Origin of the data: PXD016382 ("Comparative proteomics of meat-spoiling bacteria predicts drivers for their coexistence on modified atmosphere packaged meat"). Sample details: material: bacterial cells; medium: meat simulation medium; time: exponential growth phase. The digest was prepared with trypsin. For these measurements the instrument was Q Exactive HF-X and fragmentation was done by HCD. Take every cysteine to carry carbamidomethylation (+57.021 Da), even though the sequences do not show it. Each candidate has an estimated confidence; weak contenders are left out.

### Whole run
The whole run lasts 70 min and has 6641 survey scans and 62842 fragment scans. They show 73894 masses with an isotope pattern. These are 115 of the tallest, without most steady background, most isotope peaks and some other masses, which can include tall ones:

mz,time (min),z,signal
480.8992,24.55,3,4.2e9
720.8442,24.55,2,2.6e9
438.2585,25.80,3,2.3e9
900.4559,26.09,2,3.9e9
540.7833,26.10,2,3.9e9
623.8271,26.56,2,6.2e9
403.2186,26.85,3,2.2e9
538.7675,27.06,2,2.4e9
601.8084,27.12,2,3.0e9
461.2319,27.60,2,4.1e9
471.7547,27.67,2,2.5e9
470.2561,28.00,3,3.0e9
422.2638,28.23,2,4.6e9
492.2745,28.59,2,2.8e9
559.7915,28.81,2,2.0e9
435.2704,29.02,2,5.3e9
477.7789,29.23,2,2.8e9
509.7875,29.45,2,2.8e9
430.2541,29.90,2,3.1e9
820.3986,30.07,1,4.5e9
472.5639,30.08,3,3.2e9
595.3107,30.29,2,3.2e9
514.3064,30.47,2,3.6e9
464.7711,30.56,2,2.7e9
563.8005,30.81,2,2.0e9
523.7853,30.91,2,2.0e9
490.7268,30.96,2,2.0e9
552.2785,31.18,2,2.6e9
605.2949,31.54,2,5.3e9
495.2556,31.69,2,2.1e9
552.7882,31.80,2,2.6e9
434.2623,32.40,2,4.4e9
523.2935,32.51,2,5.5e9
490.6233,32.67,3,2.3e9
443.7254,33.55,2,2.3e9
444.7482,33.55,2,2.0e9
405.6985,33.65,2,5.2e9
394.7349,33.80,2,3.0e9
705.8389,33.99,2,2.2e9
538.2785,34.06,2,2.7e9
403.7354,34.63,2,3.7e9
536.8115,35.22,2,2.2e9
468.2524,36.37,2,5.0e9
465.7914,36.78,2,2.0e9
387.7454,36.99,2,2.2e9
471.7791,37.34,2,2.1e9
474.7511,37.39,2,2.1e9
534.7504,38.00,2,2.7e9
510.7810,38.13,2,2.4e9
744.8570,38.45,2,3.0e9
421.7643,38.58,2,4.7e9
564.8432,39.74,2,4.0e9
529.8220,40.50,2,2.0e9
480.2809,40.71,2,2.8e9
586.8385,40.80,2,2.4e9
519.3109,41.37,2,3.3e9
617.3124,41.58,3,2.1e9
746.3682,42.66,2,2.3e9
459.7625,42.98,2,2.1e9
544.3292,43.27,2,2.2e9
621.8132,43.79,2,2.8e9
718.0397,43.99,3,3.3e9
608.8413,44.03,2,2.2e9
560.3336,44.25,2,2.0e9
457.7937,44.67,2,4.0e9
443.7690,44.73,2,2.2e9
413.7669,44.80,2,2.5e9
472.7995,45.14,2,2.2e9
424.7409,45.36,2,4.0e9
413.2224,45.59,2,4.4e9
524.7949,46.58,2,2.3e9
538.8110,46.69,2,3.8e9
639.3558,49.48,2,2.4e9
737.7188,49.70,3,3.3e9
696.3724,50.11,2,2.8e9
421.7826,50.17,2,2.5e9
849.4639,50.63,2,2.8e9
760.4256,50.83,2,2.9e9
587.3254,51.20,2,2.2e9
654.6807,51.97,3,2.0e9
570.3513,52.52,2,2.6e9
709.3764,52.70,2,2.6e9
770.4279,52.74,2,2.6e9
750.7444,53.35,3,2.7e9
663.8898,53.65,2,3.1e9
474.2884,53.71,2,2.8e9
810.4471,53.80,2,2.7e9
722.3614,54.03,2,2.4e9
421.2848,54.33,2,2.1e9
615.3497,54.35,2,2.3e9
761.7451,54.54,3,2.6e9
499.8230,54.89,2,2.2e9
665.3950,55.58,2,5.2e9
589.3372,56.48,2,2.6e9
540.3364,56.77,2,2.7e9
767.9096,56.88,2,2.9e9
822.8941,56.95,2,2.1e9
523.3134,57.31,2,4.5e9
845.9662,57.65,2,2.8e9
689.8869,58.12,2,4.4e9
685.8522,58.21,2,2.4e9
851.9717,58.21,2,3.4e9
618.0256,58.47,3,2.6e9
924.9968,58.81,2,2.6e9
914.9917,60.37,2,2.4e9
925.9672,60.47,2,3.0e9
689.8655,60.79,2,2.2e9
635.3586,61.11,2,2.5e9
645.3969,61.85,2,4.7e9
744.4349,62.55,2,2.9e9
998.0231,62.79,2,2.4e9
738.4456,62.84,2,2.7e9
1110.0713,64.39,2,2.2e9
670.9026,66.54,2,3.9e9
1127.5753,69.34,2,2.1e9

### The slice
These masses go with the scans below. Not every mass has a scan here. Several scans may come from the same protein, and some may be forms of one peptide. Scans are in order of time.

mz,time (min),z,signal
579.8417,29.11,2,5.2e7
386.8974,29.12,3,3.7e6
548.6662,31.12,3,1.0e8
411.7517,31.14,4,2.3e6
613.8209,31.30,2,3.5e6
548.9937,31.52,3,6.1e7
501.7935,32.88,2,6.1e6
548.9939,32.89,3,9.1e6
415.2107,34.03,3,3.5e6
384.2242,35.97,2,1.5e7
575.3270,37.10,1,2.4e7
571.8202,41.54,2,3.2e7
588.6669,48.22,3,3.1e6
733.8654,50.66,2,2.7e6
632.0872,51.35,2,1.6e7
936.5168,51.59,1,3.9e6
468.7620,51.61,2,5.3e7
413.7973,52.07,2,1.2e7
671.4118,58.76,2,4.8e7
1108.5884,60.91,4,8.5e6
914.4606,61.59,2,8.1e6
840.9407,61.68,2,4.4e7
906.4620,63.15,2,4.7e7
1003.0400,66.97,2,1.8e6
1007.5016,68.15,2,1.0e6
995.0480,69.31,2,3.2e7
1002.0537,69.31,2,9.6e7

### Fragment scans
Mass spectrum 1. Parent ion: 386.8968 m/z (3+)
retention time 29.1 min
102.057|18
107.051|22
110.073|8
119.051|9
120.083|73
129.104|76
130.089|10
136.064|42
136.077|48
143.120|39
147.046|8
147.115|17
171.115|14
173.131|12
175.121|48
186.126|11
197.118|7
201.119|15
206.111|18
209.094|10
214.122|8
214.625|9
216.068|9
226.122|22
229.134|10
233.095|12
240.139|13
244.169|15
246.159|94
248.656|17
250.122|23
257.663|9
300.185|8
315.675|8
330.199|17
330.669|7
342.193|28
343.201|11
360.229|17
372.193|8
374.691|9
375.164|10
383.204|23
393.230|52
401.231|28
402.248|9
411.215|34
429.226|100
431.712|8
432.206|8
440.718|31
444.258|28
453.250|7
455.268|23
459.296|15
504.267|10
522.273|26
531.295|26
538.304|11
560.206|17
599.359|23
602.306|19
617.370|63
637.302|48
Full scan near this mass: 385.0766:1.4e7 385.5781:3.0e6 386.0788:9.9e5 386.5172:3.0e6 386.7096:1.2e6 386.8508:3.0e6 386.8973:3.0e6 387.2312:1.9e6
Ions assigned:
m/z 147.12: y1
m/z 360.23: y3
m/z 459.30: y4
m/z 617.37: y6
m/z 342.19: b3
m/z 429.23: b4
m/z 129.10: y1-H2O
m/z 130.09: y1-NH3
m/z 343.20: y3-NH3
m/z 599.36: y6-H2O
m/z 300.19: y6-H2O^2
m/z 411.22: b4-H2O
m/z 206.11: b4-H2O^2
m/z 401.23: a4
m/z 372.19: GTVN internal
Likeliest peptide: RGQSIGTVNVK
Est. probability: 0.99
Alternatives: none
From: a variant or close relative of ABC transporter ATP-binding protein (RAK27_09340, A0AAW9K6I4)

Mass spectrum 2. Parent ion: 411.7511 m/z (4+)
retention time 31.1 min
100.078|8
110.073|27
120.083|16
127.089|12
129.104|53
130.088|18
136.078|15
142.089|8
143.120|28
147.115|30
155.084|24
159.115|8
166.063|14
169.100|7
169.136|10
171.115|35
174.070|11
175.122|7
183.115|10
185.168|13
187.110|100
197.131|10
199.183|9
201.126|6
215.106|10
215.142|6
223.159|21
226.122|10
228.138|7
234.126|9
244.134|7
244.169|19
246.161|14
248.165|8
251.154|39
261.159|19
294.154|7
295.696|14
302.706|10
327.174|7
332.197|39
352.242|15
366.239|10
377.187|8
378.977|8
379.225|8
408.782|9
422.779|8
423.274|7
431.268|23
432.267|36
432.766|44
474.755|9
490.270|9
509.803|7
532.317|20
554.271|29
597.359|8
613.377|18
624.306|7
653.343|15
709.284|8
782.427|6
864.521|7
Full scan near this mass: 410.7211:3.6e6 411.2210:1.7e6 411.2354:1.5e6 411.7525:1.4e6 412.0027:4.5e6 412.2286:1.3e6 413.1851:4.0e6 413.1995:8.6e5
Ions assigned:
m/z 147.12: y1
m/z 261.16: y2
m/z 332.20: y3
m/z 431.27: y4
m/z 532.32: y5
m/z 251.15: b2
m/z 366.24: b7^2
m/z 422.78: b8^2
m/z 129.10: y1-H2O
m/z 130.09: y1-NH3
m/z 244.13: y2-NH3
m/z 782.43: y8-H2O
m/z 223.16: a2
m/z 110.07: imm. H
Likeliest peptide: IHGKPVVINGPTVANK
Est. probability: 0.99
Alternatives: none
From: ABC transporter ATP-binding protein (RAK27_09340, A0AAW9K6I4)

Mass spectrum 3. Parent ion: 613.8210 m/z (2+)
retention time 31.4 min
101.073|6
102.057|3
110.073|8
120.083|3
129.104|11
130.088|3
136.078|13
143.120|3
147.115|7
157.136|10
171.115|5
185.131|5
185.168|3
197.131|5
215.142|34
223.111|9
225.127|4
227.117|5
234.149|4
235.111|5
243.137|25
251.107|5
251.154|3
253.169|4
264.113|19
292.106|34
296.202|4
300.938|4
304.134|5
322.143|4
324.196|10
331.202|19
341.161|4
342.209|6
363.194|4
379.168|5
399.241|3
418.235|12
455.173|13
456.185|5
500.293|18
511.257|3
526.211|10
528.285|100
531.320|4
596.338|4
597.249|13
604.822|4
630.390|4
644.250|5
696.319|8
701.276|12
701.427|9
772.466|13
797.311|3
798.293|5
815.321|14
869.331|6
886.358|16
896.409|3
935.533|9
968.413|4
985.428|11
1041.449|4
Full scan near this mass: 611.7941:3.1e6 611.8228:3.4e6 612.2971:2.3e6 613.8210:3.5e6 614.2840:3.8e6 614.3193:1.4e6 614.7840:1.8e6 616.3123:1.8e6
Ions assigned:
m/z 147.12: y1
m/z 234.15: y2
m/z 331.20: y3
m/z 418.24: y4
m/z 531.32: y5
m/z 630.39: y6
m/z 701.43: y7
m/z 772.47: y8
m/z 935.53: y9
m/z 292.11: b3
m/z 455.17: b4
m/z 526.21: b5
m/z 597.25: b6
m/z 696.32: b7
m/z 129.10: y1-H2O
m/z 130.09: y1-NH3
m/z 342.21: y7-H2O^2
m/z 528.29: y10-NH3^2
m/z 264.11: a3
m/z 143.12: AV-CO internal
m/z 171.12: AV internal
m/z 235.11: YA internal
m/z 110.07: imm. H
m/z 136.08: imm. Y
Likeliest peptide: D[Dehydrated]GHYAAVISPSK
Est. probability: 0.85
Alternatives: none of these (0.15)
From: DUF1801 domain-containing protein (RAK27_01085, A0AAW9JX18)

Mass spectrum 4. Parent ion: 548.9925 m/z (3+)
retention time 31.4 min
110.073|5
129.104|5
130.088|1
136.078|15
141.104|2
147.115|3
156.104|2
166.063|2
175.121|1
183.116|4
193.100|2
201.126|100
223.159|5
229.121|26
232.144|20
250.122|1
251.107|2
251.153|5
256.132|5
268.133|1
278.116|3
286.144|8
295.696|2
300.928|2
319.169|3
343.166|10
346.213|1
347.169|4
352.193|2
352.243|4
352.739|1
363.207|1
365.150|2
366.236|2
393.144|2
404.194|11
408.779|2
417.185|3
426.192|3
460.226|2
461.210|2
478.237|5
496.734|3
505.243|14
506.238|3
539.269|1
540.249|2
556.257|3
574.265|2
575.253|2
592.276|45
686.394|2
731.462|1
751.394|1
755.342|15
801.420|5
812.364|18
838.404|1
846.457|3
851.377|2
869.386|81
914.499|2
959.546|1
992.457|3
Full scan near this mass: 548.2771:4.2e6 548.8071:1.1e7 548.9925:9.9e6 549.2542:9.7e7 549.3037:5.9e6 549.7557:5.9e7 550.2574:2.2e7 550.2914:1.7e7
Against scan 2, this peptide measures about 0.98 Da heavier. Shared peaks include scan 2's b2, b7^2 and y1.
Ions assigned:
m/z 147.12: y1
m/z 686.39: y7
m/z 801.42: y8
m/z 914.50: y9
m/z 251.15: b2
m/z 731.46: b7
m/z 366.24: b7^2
m/z 129.10: y1-H2O
m/z 130.09: y1-NH3
m/z 223.16: a2
m/z 110.07: imm. H
Likeliest peptide: IHGKPVVIN[Deamidated]GPTVANK
Est. probability: 0.60
Alternatives: none of these (0.40)
From: ABC transporter ATP-binding protein (RAK27_09340, A0AAW9K6I4), if the peptide is right

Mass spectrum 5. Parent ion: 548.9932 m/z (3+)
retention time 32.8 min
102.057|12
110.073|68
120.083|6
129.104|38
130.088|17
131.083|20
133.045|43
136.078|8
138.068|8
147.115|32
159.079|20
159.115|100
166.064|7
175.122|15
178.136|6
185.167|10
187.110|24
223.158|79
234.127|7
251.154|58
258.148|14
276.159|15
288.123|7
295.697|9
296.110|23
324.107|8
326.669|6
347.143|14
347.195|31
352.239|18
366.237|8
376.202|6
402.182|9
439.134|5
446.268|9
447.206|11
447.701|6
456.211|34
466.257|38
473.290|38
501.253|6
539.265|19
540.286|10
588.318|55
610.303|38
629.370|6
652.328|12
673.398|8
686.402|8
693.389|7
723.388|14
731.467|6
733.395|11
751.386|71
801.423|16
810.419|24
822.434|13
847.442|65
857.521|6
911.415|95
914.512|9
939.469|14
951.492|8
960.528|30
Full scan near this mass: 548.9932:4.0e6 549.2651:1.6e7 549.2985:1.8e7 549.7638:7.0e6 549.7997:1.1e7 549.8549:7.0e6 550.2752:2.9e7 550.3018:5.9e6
Against scan 2, the neutral mass is about 0.98 Da heavier. Shared peaks include scan 2's b2, b7^2 and y1.
Ions assigned:
m/z 147.12: y1
m/z 131.08: y2^2
m/z 629.37: y6
m/z 801.42: y8
m/z 914.51: y9
m/z 251.15: b2
m/z 731.47: b7
m/z 366.24: b7^2
m/z 129.10: y1-H2O
m/z 130.09: y1-NH3
m/z 258.15: y5-NH3^2
m/z 223.16: a2
m/z 110.07: imm. H
Likeliest peptide: IHGKPVVIN[Deamidated]GPTVANK
Est. probability: 0.80
Alternatives: none of these (0.20)
From: ABC transporter ATP-binding protein (RAK27_09340, A0AAW9K6I4), if the peptide is right

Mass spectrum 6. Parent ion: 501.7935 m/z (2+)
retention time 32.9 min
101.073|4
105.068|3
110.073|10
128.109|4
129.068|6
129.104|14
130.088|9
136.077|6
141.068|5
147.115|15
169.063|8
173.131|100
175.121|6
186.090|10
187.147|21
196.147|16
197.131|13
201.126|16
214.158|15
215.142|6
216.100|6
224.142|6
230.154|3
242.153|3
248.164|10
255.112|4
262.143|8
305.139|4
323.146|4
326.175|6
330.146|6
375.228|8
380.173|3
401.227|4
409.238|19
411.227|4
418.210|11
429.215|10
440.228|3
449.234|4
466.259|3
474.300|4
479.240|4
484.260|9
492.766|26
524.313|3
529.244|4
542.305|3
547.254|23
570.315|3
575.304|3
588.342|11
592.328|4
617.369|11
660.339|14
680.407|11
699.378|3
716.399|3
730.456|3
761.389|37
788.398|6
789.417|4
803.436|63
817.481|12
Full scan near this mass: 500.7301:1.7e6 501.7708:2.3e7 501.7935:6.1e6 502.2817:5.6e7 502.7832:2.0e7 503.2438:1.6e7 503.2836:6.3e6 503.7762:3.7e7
Ions assigned:
m/z 147.12: y1
m/z 617.37: y6
m/z 730.46: y7
m/z 817.48: y8
m/z 186.09: b2
m/z 129.10: y1-H2O
m/z 130.09: y1-NH3
m/z 169.06: b2-NH3
m/z 255.11: b3-H2O
m/z 101.07: imm. Q
Likeliest peptide: GQSIGTVNVK
Est. probability: 0.90
Alternatives: none
From: a variant or close relative of ABC transporter ATP-binding protein (RAK27_09340, A0AAW9K6I4)
Likely interfering peptide: SISQNVIDK (2+), giving b2 201.13, y2 262.14, y3 375.23, y4 474.30, y5 588.34, y6 716.40, y7 803.44

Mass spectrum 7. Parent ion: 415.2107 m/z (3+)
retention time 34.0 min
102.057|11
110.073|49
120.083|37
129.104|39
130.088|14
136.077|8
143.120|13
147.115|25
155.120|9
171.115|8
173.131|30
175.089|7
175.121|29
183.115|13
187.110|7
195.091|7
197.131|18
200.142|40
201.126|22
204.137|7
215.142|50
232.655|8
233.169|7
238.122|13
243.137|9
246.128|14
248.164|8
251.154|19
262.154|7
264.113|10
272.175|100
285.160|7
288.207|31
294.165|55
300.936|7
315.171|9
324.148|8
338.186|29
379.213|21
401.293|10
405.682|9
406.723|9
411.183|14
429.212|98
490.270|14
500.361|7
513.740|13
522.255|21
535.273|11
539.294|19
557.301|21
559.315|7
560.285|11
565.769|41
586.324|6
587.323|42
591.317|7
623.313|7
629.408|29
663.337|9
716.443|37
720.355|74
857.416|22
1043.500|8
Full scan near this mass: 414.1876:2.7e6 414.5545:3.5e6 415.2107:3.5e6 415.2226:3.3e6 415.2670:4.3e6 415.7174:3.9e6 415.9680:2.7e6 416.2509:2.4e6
Ions assigned:
m/z 175.12: y1
m/z 288.21: y2
m/z 535.27: y4
m/z 663.34: y5
m/z 720.36: y6
m/z 857.42: y7
m/z 429.21: y7^2
m/z 1043.50: y8
m/z 522.26: y8^2
m/z 565.77: y9^2
m/z 201.13: b2
m/z 513.74: y8-NH3^2
m/z 183.12: b2-H2O
m/z 173.13: a2
m/z 411.18: SWH internal
m/z 110.07: imm. H
Likeliest peptide: ISWHGQSCIR
Est. probability: 0.99
Alternatives: none
From: UPF0173 metal-dependent hydrolase RAK27_06345 (RAK27_06345, A0AAW9K3F8)

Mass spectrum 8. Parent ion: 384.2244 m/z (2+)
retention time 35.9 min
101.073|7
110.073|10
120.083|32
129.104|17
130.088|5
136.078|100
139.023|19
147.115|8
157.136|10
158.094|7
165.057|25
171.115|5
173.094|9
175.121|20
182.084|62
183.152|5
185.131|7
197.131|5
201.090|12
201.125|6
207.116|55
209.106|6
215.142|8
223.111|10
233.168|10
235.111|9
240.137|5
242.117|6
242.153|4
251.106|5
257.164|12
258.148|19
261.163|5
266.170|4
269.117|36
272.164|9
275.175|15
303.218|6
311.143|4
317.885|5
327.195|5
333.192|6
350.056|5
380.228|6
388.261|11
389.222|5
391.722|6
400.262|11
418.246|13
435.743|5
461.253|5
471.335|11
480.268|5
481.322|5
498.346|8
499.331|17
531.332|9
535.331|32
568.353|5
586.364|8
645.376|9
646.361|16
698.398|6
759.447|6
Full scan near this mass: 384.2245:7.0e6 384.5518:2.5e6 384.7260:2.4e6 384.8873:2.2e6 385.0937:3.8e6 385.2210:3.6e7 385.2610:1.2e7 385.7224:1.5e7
Ions assigned: no assignments
Likeliest peptide: no peptide assigned

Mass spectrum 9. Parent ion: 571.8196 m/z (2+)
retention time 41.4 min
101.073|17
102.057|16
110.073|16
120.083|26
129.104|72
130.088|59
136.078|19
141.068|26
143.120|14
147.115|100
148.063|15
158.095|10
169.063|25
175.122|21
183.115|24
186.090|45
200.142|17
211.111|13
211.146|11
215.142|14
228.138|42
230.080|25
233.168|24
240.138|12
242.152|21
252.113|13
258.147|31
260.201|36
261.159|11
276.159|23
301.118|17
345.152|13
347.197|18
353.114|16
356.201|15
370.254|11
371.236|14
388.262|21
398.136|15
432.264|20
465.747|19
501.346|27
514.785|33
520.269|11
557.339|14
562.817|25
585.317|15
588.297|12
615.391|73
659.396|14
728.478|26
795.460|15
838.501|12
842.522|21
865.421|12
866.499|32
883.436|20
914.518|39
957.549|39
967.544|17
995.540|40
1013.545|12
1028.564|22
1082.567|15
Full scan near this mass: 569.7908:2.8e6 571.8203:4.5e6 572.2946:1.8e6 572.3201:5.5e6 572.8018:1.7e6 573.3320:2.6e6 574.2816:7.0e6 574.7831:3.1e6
Ions assigned:
m/z 147.12: y1
m/z 260.20: y2
m/z 388.26: y3
m/z 501.35: y4
m/z 615.39: y5
m/z 728.48: y6
m/z 842.52: y7
m/z 957.55: y8
m/z 186.09: b2
m/z 301.12: b3
m/z 883.44: b8
m/z 129.10: y1-H2O
m/z 130.09: y1-NH3
m/z 371.24: y3-NH3
m/z 169.06: b2-NH3
m/z 398.14: b4-NH3
m/z 865.42: b8-H2O
m/z 158.10: a2
m/z 562.82: p-H2O^2
m/z 356.20: NLQ internal
m/z 101.07: imm. Q
Likeliest peptide: ANDNINLQLK
Est. probability: 0.99
Alternatives: none
From: a variant or close relative of ABC transporter ATP-binding protein (RAK27_09340, A0AAW9K6I4)

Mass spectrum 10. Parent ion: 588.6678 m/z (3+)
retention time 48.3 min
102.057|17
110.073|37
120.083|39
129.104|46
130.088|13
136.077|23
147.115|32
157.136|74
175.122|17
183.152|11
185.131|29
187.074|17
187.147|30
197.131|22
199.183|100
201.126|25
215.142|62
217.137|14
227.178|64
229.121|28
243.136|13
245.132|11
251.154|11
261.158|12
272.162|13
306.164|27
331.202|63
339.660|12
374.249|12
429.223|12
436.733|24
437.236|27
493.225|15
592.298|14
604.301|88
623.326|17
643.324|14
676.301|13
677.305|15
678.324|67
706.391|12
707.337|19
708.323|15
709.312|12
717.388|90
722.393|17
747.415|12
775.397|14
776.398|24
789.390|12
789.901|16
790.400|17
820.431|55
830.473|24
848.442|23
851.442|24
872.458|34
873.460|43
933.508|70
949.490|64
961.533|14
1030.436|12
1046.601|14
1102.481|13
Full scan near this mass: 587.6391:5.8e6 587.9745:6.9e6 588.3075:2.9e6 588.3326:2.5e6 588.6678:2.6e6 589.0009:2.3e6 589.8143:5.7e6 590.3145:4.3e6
Ions assigned:
m/z 147.12: y1
m/z 331.20: y3
m/z 604.30: y6
m/z 717.39: y7
m/z 830.47: y8
m/z 706.39: b6
m/z 820.43: b7
m/z 933.51: b8
m/z 1046.60: b9
m/z 129.10: y1-H2O
m/z 130.09: y1-NH3
m/z 102.06: imm. E
m/z 120.08: imm. F
Likeliest peptide: KFTVTENIILGSEPSK as its M+1 isotope
Est. probability: 0.90
Alternatives: none
From: a variant or close relative of ABC transporter ATP-binding protein (RAK27_09340, A0AAW9K6I4)

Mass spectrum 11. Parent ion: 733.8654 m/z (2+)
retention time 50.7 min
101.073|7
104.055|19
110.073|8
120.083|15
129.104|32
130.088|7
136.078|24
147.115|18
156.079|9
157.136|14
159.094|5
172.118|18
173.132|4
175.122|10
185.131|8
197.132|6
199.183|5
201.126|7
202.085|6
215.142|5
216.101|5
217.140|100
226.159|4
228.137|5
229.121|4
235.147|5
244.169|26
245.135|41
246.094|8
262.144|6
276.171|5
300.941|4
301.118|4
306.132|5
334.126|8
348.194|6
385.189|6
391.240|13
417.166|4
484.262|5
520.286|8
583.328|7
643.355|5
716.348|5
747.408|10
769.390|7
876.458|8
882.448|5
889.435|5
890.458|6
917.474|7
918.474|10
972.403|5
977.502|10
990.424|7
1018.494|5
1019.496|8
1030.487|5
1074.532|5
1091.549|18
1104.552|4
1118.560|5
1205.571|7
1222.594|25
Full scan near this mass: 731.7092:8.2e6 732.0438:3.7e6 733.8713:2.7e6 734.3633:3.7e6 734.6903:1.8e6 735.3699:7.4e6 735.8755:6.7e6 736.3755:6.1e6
Ions assigned:
m/z 147.12: y1
m/z 244.17: y2
m/z 391.24: y3
m/z 520.29: y4
m/z 747.41: y6
m/z 876.46: y7
m/z 977.50: y8
m/z 1091.55: y9
m/z 1222.59: y10
m/z 245.14: b2
m/z 129.10: y1-H2O
m/z 130.09: y1-NH3
m/z 226.16: y2-H2O
m/z 1074.53: y9-NH3
m/z 1205.57: y10-NH3
m/z 217.14: a2
m/z 216.10: NT internal
m/z 228.14: NI internal
m/z 246.09: MN internal
m/z 104.06: imm. M
m/z 120.08: imm. F
Likeliest peptide: MIMNTENIEFPK
Est. probability: 0.99
Alternatives: none
From: DUF1801 domain-containing protein (RAK27_01085, A0AAW9JX18)

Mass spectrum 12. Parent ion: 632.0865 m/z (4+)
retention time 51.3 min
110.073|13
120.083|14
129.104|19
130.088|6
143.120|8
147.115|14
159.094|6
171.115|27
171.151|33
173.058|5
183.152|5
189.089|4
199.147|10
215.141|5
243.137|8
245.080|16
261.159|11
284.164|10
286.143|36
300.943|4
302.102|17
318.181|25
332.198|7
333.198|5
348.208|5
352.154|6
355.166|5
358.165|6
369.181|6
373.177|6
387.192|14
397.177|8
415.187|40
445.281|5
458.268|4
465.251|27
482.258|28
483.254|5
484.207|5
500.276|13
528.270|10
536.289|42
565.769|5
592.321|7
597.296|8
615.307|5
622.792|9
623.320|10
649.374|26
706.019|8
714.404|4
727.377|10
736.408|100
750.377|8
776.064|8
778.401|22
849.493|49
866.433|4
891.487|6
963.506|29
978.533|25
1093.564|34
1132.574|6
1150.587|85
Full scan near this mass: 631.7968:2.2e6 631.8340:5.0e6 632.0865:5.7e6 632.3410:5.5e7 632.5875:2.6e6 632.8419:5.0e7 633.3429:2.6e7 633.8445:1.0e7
Ions assigned:
m/z 147.12: y1
m/z 750.38: y6
m/z 565.77: y9^2
m/z 727.38: y12^2
m/z 706.02: y17^3
m/z 776.06: y19^3
m/z 199.15: b2
m/z 536.29: b9^2
m/z 592.32: b15^3
m/z 129.10: y1-H2O
m/z 130.09: y1-NH3
m/z 171.15: a2
m/z 348.21: PIH internal
m/z 110.07: imm. H
m/z 120.08: imm. F
Likeliest peptide: VVPIHYNTFPLIHQDPEEFTK as its M+1 isotope
Est. probability: 0.45
Alternatives: none of these (0.55)
From: UPF0173 metal-dependent hydrolase RAK27_06345 (RAK27_06345, A0AAW9K3F8), if the peptide is right

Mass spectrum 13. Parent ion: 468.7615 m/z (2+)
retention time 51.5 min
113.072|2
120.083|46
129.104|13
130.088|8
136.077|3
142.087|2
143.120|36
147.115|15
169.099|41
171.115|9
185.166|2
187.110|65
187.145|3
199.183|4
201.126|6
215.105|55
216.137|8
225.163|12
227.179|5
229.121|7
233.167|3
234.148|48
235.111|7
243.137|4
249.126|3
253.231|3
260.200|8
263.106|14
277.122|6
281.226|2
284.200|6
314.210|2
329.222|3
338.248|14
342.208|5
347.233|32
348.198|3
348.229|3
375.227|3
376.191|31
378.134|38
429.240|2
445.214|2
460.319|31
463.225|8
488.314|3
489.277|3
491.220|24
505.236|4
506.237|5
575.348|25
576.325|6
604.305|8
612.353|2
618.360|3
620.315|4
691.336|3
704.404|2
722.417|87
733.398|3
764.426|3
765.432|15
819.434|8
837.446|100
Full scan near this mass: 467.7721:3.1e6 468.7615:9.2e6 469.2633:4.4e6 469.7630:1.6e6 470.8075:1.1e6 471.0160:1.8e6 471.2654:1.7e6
Ions assigned:
m/z 147.12: y1
m/z 234.15: y2
m/z 347.23: y3
m/z 460.32: y4
m/z 575.35: y5
m/z 722.42: y6
m/z 837.45: y7
m/z 215.11: b2
m/z 129.10: y1-H2O
m/z 130.09: y1-NH3
m/z 216.14: y2-H2O
m/z 329.22: y3-H2O
m/z 704.40: y6-H2O
m/z 819.43: y7-H2O
m/z 187.11: a2
m/z 199.18: LL-CO internal
m/z 201.13: LS internal
m/z 227.18: LL internal
m/z 229.12: DL internal
m/z 235.11: DF-CO internal
m/z 263.11: DF internal
m/z 314.21: LLS internal
m/z 342.21: DLL internal
m/z 376.19: FDL internal
m/z 378.13: DFD internal
m/z 429.24: DLLS internal
m/z 489.28: FDLL internal
m/z 491.22: DFDL internal
m/z 120.08: imm. F
Likeliest peptide: VDFDLLSK
Est. probability: 0.99
Alternatives: none
From: DUF1801 domain-containing protein (RAK27_01085, A0AAW9JX18)

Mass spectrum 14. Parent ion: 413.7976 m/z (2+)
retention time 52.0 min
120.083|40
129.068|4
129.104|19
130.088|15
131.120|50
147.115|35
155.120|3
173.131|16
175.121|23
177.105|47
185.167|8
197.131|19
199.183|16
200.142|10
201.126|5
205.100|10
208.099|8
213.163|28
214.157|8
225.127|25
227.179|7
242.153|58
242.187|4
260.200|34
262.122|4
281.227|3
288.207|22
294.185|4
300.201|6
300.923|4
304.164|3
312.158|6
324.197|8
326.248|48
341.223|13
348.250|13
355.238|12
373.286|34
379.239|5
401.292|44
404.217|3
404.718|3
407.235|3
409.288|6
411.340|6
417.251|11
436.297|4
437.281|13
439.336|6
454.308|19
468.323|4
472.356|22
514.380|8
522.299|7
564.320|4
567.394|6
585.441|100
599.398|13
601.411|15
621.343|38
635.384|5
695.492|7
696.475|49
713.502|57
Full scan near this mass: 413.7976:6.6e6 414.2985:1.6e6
Ions assigned:
m/z 147.12: y1
m/z 260.20: y2
m/z 373.29: y3
m/z 472.36: y4
m/z 585.44: y5
m/z 713.50: y6
m/z 242.15: b2
m/z 355.24: b3
m/z 454.31: b4
m/z 567.39: b5
m/z 129.10: y1-H2O
m/z 130.09: y1-NH3
m/z 242.19: y2-H2O
m/z 696.48: y6-NH3
m/z 225.13: b2-NH3
m/z 436.30: b4-H2O
m/z 437.28: b4-NH3
m/z 214.16: a2
m/z 185.17: LV-CO internal
m/z 199.18: LI-CO internal
m/z 213.16: LV internal
m/z 227.18: LI internal
m/z 326.25: LVL internal
m/z 341.22: QLV internal
m/z 439.34: LVLI internal
Likeliest peptide: IQLVLIK
Est. probability: 0.50
Alternatives: LQLVILK (0.50)
The sequence fits with Ile and with Leu.
From: Pyruvate carboxylase (CNY62_02285, A0A1D2LTM3, Brochothrix thermosphacta)

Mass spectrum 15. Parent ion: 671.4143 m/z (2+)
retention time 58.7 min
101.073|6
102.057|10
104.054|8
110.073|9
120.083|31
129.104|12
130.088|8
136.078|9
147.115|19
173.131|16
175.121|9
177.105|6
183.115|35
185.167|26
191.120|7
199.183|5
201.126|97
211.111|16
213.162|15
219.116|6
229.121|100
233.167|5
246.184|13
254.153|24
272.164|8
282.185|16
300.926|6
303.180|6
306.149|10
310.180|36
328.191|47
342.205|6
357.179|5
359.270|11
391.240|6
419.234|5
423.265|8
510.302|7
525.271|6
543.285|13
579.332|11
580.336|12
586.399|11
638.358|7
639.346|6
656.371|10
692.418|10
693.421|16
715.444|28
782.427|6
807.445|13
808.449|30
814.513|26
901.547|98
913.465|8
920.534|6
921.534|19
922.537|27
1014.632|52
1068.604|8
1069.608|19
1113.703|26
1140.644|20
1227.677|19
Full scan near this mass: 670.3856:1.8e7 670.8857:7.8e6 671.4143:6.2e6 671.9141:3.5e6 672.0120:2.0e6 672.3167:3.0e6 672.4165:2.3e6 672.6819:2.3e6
Ions assigned:
m/z 147.12: y1
m/z 246.18: y2
m/z 359.27: y3
m/z 586.40: y5
m/z 715.44: y6
m/z 814.51: y7
m/z 901.55: y8
m/z 1014.63: y9
m/z 1113.70: y10
m/z 229.12: b2
m/z 328.19: b3
m/z 129.10: y1-H2O
m/z 130.09: y1-NH3
m/z 211.11: b2-H2O
m/z 310.18: b3-H2O
m/z 423.27: b4-H2O
m/z 510.30: b5-H2O
m/z 102.06: a1
m/z 201.13: a2
m/z 185.17: VL-CO internal
m/z 213.16: VL internal
m/z 357.18: ENL internal
Likeliest peptide: EVVLSVENLIVK
Est. probability: 0.99
Alternatives: none
From: a variant or close relative of ABC transporter ATP-binding protein (RAK27_09340, A0AAW9K6I4)
Likely interfering peptide: ISAFLDIYIQR (2+), giving y1 175.12, b3 272.16, y2 303.18, b4 419.23, y4 579.33, y5 692.42, y6 807.45, y7 920.53

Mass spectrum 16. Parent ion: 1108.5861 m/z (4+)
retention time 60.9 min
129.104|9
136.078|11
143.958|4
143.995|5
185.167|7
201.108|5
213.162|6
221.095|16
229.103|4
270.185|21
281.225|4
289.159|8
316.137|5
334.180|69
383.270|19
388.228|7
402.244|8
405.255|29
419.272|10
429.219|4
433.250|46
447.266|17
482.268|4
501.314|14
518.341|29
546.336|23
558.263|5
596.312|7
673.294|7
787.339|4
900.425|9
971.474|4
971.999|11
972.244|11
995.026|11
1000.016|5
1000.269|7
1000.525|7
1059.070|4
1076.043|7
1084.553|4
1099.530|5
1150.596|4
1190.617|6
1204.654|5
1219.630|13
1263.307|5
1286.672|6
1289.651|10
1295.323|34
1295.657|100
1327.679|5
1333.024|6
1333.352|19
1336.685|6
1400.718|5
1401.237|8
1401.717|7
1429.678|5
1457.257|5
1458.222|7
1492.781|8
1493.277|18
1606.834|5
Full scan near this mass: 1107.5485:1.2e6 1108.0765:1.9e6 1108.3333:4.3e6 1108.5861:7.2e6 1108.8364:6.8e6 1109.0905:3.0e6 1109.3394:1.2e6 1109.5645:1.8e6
Ions assigned:
m/z 482.27: y4
m/z 596.31: y5
m/z 1150.60: y10
m/z 995.03: y18^2
m/z 1059.07: y19^2
m/z 1204.65: y21^2
m/z 1336.69: y23^2
m/z 1400.72: y24^2
m/z 1457.26: y25^2
m/z 1492.78: y26^2
m/z 1295.32: y34^3
m/z 1333.02: y35^3
m/z 221.10: b2
m/z 334.18: b3
m/z 433.25: b4
m/z 546.34: b5
m/z 129.10: y1-H2O
m/z 1327.68: y23-H2O^2
m/z 405.26: a4
m/z 518.34: a5
m/z 270.19: GLV internal
m/z 316.14: PMS internal
m/z 383.27: GLVL internal
m/z 429.22: LPMS internal
m/z 558.26: PMSLE internal
m/z 673.29: PMSLED internal
m/z 136.08: imm. Y
m/z 1295.66: y34^3 13C
m/z 1333.35: y35^3 13C
m/z 1493.28: y26^2 13C
Likeliest peptide: YGLVLPMSLEDNIALQTYYQKPLSSHGFLNQQAINTYAK as its M+2 isotope
Est. probability: 0.75
Alternatives: YGLVLPMSLEDN[Deamidated]IALQTYYQKPLSSHGFLNQQAINTYAK as its M+1 isotope (0.15)
The extra dalton could be deamidation or an isotope peak.
From: a variant or close relative of ABC transporter ATP-binding protein (RAK27_09340, A0AAW9K6I4)

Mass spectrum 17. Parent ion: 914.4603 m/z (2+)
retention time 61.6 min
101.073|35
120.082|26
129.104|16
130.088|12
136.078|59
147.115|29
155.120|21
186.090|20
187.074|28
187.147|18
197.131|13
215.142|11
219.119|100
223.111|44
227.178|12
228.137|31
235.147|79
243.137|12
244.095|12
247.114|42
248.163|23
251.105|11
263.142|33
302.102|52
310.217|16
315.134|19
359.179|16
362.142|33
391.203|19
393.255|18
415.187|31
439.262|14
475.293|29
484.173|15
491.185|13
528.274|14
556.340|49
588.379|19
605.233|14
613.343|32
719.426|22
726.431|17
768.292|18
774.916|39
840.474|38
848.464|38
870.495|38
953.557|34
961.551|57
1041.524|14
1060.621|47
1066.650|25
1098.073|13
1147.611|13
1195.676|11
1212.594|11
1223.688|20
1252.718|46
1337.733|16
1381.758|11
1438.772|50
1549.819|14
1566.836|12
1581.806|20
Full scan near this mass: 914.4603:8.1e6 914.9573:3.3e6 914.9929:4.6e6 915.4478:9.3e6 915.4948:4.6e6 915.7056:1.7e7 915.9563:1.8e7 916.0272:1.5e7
Ions assigned:
m/z 147.12: y1
m/z 248.16: y2
m/z 475.29: y4
m/z 588.38: y5
m/z 719.43: y6
m/z 848.46: y7
m/z 961.55: y8
m/z 1060.62: y9
m/z 1223.69: y10
m/z 1337.73: y11
m/z 1581.81: y13
m/z 247.11: b2
m/z 362.14: b3
m/z 491.19: b4
m/z 605.23: b5
m/z 768.29: b6
m/z 129.10: y1-H2O
m/z 130.09: y1-NH3
m/z 219.12: a2
m/z 359.18: MLN internal
m/z 136.08: imm. Y
Likeliest peptide: M[Oxidation]VDENYVIEMLNITK
Est. probability: 0.99
Alternatives: none
From: ABC transporter ATP-binding protein (RAK27_09340, A0AAW9K6I4)
Likely interfering peptide: YVQGEGELLNLGYFVK (2+), giving b2 263.14, b3 391.20, y3 393.26, y5 613.34, y6 726.43, y7 840.47, y8 953.56, y9 1066.65, y11 1252.72, y12 1381.76, y13 1438.77, y14 1566.84

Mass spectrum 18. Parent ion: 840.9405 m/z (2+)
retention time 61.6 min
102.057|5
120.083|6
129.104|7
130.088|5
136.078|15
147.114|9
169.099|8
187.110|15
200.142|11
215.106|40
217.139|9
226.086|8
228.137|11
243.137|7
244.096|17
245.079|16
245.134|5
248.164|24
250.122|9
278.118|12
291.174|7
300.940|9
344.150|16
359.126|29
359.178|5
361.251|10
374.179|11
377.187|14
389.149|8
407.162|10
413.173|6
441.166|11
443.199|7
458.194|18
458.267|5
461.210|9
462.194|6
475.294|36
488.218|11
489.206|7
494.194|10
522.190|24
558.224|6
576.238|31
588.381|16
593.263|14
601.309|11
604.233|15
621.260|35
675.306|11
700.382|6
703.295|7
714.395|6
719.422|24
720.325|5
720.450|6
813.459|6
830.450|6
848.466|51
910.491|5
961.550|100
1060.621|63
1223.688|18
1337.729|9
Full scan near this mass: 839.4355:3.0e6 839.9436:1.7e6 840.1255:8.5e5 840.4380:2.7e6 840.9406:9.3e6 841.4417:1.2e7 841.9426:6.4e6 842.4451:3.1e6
Compared with scan 17, this peptide measures about 147.04 Da lighter. Recurring here: that scan's y4, y5, y6, y7, y8, y9, y10 and y11. Shifted by that mass: scan 17's b3 to 215.11 (b2 here), b4 to 344.15 (b3 here), b5 to 458.19 (b4 here), b6 to 621.26 (b5 here).
Ions assigned:
m/z 147.11: y1
m/z 248.16: y2
m/z 361.25: y3
m/z 475.29: y4
m/z 588.38: y5
m/z 719.42: y6
m/z 848.47: y7
m/z 961.55: y8
m/z 1060.62: y9
m/z 1223.69: y10
m/z 1337.73: y11
m/z 215.11: b2
m/z 344.15: b3
m/z 458.19: b4
m/z 621.26: b5
m/z 720.33: b6
m/z 129.10: y1-H2O
m/z 130.09: y1-NH3
m/z 458.27: y4-NH3
m/z 830.45: y7-H2O
m/z 441.17: b4-NH3
m/z 604.23: b5-NH3
m/z 187.11: a2
m/z 593.26: a5
m/z 200.14: LN-CO internal
m/z 217.14: ML-CO internal
m/z 226.09: EN-H2O internal
m/z 228.14: LN internal
m/z 243.14: IE internal
m/z 244.10: EN internal
m/z 245.08: DE internal
m/z 245.13: ML internal
m/z 250.12: NY-CO internal
m/z 278.12: NY internal
m/z 359.13: DEN internal
m/z 359.18: MLN internal
m/z 374.18: IEM internal
m/z 377.19: NYV internal
m/z 389.15: ENY-H2O internal
m/z 407.16: ENY internal
m/z 522.19: DENY internal
m/z 102.06: imm. E
m/z 136.08: imm. Y
Likeliest peptide: VDENYVIEMLNITK
Est. probability: 0.99
Alternatives: none
From: ABC transporter ATP-binding protein (RAK27_09340, A0AAW9K6I4)

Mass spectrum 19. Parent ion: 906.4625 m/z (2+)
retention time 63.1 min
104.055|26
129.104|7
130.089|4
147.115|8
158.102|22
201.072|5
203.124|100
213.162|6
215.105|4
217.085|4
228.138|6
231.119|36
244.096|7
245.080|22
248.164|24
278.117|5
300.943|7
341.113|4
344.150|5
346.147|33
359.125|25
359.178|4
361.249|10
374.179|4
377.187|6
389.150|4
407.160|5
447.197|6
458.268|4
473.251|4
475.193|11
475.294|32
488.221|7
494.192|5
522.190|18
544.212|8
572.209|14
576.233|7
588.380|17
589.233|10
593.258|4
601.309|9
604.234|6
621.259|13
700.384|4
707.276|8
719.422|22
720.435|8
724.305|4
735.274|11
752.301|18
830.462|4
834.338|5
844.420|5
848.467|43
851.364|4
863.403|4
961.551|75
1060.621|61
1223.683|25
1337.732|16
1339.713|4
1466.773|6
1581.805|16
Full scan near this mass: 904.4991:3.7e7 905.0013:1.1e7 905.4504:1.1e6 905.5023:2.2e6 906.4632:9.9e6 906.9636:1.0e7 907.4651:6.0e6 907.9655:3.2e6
Relative to scan 17, this peptide measures about 16.00 Da lighter. Shared peaks include scan 17's y5, y6, y7, y8, y9, y10, y11 and y13. Shifted by that mass: scan 17's b2 to 231.12, b3 to 346.15, b4 to 475.19, b5 to 589.23, b6 to 752.30.
Ions assigned:
m/z 147.12: y1
m/z 248.16: y2
m/z 361.25: y3
m/z 475.29: y4
m/z 588.38: y5
m/z 719.42: y6
m/z 848.47: y7
m/z 961.55: y8
m/z 1060.62: y9
m/z 1223.68: y10
m/z 1337.73: y11
m/z 1466.77: y12
m/z 1581.81: y13
m/z 231.12: b2
m/z 346.15: b3
m/z 475.19: b4
m/z 589.23: b5
m/z 752.30: b6
m/z 851.36: b7
m/z 129.10: y1-H2O
m/z 130.09: y1-NH3
m/z 458.27: y4-NH3
m/z 830.46: y7-H2O
m/z 572.21: b5-NH3
m/z 735.27: b6-NH3
m/z 834.34: b7-NH3
m/z 203.12: a2
m/z 447.20: a4
m/z 724.31: a6
m/z 213.16: VI internal
m/z 215.11: VD internal
m/z 217.09: DE-CO internal
m/z 228.14: LN internal
m/z 244.10: EN internal
m/z 245.08: DE internal
m/z 278.12: NY internal
m/z 341.11: DEN-H2O internal
m/z 344.15: VDE internal
m/z 359.13: DEN internal
m/z 359.18: MLN internal
m/z 374.18: IEM internal
m/z 377.19: NYV internal
m/z 389.15: ENY-H2O internal
m/z 407.16: ENY internal
m/z 473.25: VIEM internal
m/z 488.22: EMLN internal
m/z 522.19: DENY internal
m/z 104.06: imm. M
Likeliest peptide: MVDENYVIEMLNITK
Est. probability: 0.99
Alternatives: none
From: ABC transporter ATP-binding protein (RAK27_09340, A0AAW9K6I4)

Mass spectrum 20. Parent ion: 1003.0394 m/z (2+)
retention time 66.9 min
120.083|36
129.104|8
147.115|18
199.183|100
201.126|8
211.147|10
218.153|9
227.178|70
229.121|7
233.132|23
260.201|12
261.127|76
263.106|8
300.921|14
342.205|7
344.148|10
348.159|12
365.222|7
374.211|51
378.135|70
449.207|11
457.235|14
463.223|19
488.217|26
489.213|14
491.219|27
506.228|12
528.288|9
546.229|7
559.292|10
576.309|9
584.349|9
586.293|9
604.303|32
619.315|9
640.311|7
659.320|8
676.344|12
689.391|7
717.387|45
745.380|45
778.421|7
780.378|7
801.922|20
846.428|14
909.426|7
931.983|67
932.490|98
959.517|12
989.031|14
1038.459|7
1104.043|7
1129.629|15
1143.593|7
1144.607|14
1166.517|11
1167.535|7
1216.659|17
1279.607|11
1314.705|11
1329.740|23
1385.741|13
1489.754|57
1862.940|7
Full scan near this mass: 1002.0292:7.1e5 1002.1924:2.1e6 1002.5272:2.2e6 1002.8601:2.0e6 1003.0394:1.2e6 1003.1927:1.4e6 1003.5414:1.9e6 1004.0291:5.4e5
Ions assigned:
m/z 147.12: y1
m/z 260.20: y2
m/z 717.39: y7
m/z 846.43: y8
m/z 959.52: y9
m/z 1129.63: y11
m/z 1216.66: y12
m/z 1329.74: y13
m/z 449.21: b4
m/z 676.34: b6
m/z 1385.74: b13
m/z 129.10: y1-H2O
m/z 528.29: y10-NH3^2
m/z 546.23: b5-NH3
m/z 659.32: b6-NH3
Likeliest peptide: STLM[Oxidation]NILSGLLEPTSGDIK
Est. probability: 0.99
Alternatives: none
From: a variant or close relative of ABC transporter ATP-binding protein (RAK27_09340, A0AAW9K6I4)

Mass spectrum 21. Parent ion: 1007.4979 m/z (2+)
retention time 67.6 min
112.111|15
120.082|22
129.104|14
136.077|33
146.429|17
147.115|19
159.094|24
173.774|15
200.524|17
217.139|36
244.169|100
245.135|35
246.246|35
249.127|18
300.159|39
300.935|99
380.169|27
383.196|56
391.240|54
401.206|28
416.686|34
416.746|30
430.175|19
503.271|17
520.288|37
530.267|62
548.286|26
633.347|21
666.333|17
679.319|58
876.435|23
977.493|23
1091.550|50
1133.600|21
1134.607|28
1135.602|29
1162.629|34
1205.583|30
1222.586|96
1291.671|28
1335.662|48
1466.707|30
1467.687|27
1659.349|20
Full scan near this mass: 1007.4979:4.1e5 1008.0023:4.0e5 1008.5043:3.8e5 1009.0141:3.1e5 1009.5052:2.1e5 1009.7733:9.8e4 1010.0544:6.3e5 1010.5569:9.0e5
Against scan 11, this peptide measures about 547.26 Da heavier. Shared peaks include that scan's y1, y2, y3, y4, y8, y9 and y10.
Ions assigned:
m/z 147.12: y1
m/z 244.17: y2
m/z 391.24: y3
m/z 520.29: y4
m/z 876.44: y7
m/z 977.49: y8
m/z 1091.55: y9
m/z 1222.59: y10
m/z 1335.66: y11
m/z 1466.71: y12
m/z 300.16: b3
m/z 401.21: b4
m/z 548.29: b5
m/z 679.32: b6
m/z 129.10: y1-H2O
m/z 1205.58: y10-NH3
m/z 383.20: b4-H2O
m/z 530.27: b5-H2O
m/z 217.14: MI-CO internal
m/z 245.14: MI internal
m/z 249.13: TF internal
m/z 380.17: TFM internal
m/z 120.08: imm. F
Likeliest peptide: DAITFMIMNTENIEFPK
Est. probability: 0.99
Alternatives: none
From: DUF1801 domain-containing protein (RAK27_01085, A0AAW9JX18)

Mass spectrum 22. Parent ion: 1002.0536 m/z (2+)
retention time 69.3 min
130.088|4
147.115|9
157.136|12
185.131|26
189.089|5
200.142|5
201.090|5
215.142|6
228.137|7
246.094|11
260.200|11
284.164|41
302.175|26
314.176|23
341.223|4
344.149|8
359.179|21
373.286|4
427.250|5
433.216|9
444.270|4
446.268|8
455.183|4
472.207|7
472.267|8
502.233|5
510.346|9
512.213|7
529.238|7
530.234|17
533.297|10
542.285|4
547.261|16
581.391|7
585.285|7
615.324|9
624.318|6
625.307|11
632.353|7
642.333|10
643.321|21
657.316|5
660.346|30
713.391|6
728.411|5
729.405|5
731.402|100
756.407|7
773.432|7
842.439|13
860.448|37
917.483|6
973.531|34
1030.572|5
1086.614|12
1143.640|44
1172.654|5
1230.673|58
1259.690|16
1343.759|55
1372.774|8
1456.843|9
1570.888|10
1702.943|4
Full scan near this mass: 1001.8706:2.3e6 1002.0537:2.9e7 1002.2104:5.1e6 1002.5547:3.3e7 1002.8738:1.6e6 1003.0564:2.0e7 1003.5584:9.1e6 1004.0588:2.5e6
Ions assigned:
m/z 147.12: y1
m/z 260.20: y2
m/z 446.27: y4
m/z 533.30: y5
m/z 731.40: y7
m/z 973.53: y9
m/z 1086.61: y10
m/z 1230.67: y12
m/z 1343.76: y13
m/z 1456.84: y14
m/z 1570.89: y15
m/z 189.09: b2
m/z 302.18: b3
m/z 433.22: b4
m/z 547.26: b5
m/z 660.35: b6
m/z 773.43: b7
m/z 917.48: b9
m/z 1030.57: b10
m/z 130.09: y1-NH3
m/z 713.39: y7-H2O
m/z 284.16: b3-H2O
m/z 530.23: b5-NH3
m/z 642.33: b6-H2O
m/z 643.32: b6-NH3
m/z 756.41: b7-NH3
m/z 632.35: a6
m/z 200.14: NI-CO internal
m/z 215.14: TL internal
m/z 228.14: NI internal
m/z 246.09: MN internal
m/z 341.22: NIL internal
m/z 359.18: LMN internal
m/z 472.21: PTSGE internal
m/z 472.27: LMNI internal
Likeliest peptide: STLMNILSGLLEPTSGEIK
Est. probability: 0.99
Alternatives: none
From: ABC transporter ATP-binding protein (RAK27_09340, A0AAW9K6I4)

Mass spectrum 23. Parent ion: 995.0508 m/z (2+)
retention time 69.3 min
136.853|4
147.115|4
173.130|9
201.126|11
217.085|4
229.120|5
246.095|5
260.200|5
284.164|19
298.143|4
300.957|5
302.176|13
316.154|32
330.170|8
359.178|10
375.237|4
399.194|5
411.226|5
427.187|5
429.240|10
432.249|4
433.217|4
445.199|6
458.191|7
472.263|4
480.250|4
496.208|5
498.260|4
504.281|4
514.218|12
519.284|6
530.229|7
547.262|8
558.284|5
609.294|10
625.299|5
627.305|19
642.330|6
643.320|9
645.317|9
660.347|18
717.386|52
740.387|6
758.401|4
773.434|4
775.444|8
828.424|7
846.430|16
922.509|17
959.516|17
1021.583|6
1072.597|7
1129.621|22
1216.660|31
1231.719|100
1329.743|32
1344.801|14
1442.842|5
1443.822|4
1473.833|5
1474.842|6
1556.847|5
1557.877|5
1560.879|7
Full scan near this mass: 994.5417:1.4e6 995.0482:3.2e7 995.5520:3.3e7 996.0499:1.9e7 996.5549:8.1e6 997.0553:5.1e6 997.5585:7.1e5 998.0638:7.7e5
Compared with scan 20, this peptide measures about 15.98 Da lighter. Recurring here: that scan's y1, y2, y7, y8, y9, y11, y12 and y13.
Ions assigned:
m/z 147.12: y1
m/z 260.20: y2
m/z 432.25: y4
m/z 519.28: y5
m/z 717.39: y7
m/z 846.43: y8
m/z 959.52: y9
m/z 1072.60: y10
m/z 1129.62: y11
m/z 1216.66: y12
m/z 1329.74: y13
m/z 302.18: b3
m/z 433.22: b4
m/z 547.26: b5
m/z 660.35: b6
m/z 773.43: b7
m/z 828.42: y8-H2O
m/z 284.16: b3-H2O
m/z 530.23: b5-NH3
m/z 642.33: b6-H2O
m/z 643.32: b6-NH3
m/z 173.13: LS-CO internal
m/z 201.13: LS internal
m/z 229.12: DI internal
m/z 246.10: MN internal
m/z 359.18: LMN internal
m/z 458.19: PTSGD internal
m/z 472.26: LMNI internal
Likeliest peptide: STLMNILSGLLEPTSGDIK
Est. probability: 0.99
Alternatives: none
From: a variant or close relative of ABC transporter ATP-binding protein (RAK27_09340, A0AAW9K6I4)

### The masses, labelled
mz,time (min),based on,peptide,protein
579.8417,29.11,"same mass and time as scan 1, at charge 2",RGQSIGTVNVK,a variant or close relative of ABC transporter ATP-binding protein (A0AAW9K6I4)
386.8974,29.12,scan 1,RGQSIGTVNVK,a variant or close relative of ABC transporter ATP-binding protein (A0AAW9K6I4)
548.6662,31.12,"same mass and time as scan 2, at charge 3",IHGKPVVINGPTVANK,ABC transporter ATP-binding protein (A0AAW9K6I4)
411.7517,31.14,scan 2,IHGKPVVINGPTVANK,ABC transporter ATP-binding protein (A0AAW9K6I4)
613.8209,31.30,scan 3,D[Dehydrated]GHYAAVISPSK,DUF1801 domain-containing protein (A0AAW9JX18)
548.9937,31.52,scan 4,IHGKPVVIN[Deamidated]GPTVANK (uncertain),"ABC transporter ATP-binding protein (A0AAW9K6I4), if the peptide is right"
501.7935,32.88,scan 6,GQSIGTVNVK,a variant or close relative of ABC transporter ATP-binding protein (A0AAW9K6I4)
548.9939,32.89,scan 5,IHGKPVVIN[Deamidated]GPTVANK (uncertain),"ABC transporter ATP-binding protein (A0AAW9K6I4), if the peptide is right"
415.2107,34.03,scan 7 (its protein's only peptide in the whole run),ISWHGQSCIR,UPF0173 metal-dependent hydrolase RAK27_06345 (A0AAW9K3F8) (rests on one peptide)
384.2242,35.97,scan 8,unlabelled,-
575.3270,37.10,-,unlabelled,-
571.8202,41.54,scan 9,ANDNINLQLK,a variant or close relative of ABC transporter ATP-binding protein (A0AAW9K6I4)
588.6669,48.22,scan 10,KFTVTENIILGSEPSK as its M+1 isotope,a variant or close relative of ABC transporter ATP-binding protein (A0AAW9K6I4)
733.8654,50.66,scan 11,MIMNTENIEFPK,DUF1801 domain-containing protein (A0AAW9JX18)
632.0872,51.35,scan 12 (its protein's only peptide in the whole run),VVPIHYNTFPLIHQDPEEFTK as its M+1 isotope (only a guess),"UPF0173 metal-dependent hydrolase RAK27_06345 (A0AAW9K3F8), if the peptide is right (rests on one peptide)"
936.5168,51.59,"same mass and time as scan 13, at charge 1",VDFDLLSK,DUF1801 domain-containing protein (A0AAW9JX18)
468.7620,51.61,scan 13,VDFDLLSK,DUF1801 domain-containing protein (A0AAW9JX18)
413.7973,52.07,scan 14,IQLVLIK (I or L uncertain),Pyruvate carboxylase (A0A1D2LTM3)
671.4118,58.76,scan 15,EVVLSVENLIVK,a variant or close relative of ABC transporter ATP-binding protein (A0AAW9K6I4)
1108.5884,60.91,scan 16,YGLVLPMSLEDNIALQTYYQKPLSSHGFLNQQAINTYAK as its M+2 isotope (uncertain),a variant or close relative of ABC transporter ATP-binding protein (A0AAW9K6I4)
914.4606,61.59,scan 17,M[Oxidation]VDENYVIEMLNITK,ABC transporter ATP-binding protein (A0AAW9K6I4)
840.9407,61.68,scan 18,VDENYVIEMLNITK,ABC transporter ATP-binding protein (A0AAW9K6I4)
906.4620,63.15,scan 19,MVDENYVIEMLNITK,ABC transporter ATP-binding protein (A0AAW9K6I4)
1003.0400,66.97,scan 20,STLM[Oxidation]NILSGLLEPTSGDIK,a variant or close relative of ABC transporter ATP-binding protein (A0AAW9K6I4)
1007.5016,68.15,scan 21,DAITFMIMNTENIEFPK,DUF1801 domain-containing protein (A0AAW9JX18)
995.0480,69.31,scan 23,STLMNILSGLLEPTSGDIK,a variant or close relative of ABC transporter ATP-binding protein (A0AAW9K6I4)
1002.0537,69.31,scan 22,STLMNILSGLLEPTSGEIK,ABC transporter ATP-binding protein (A0AAW9K6I4)

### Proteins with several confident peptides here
- Scans 1, 2, 6, 9, 10, 15, 16, 17, 18, 19, 20, 22 and 23: 11 peptides of ABC transporter ATP-binding protein (RAK27_09340, A0AAW9K6I4) or of its close relatives. Scans 4 and 5 may belong here too.
- Scans 3, 11, 13 and 21: 4 peptides of DUF1801 domain-containing protein (RAK27_01085, A0AAW9JX18). These scans cover residues 49-77 and 96-103 of its 112 residues.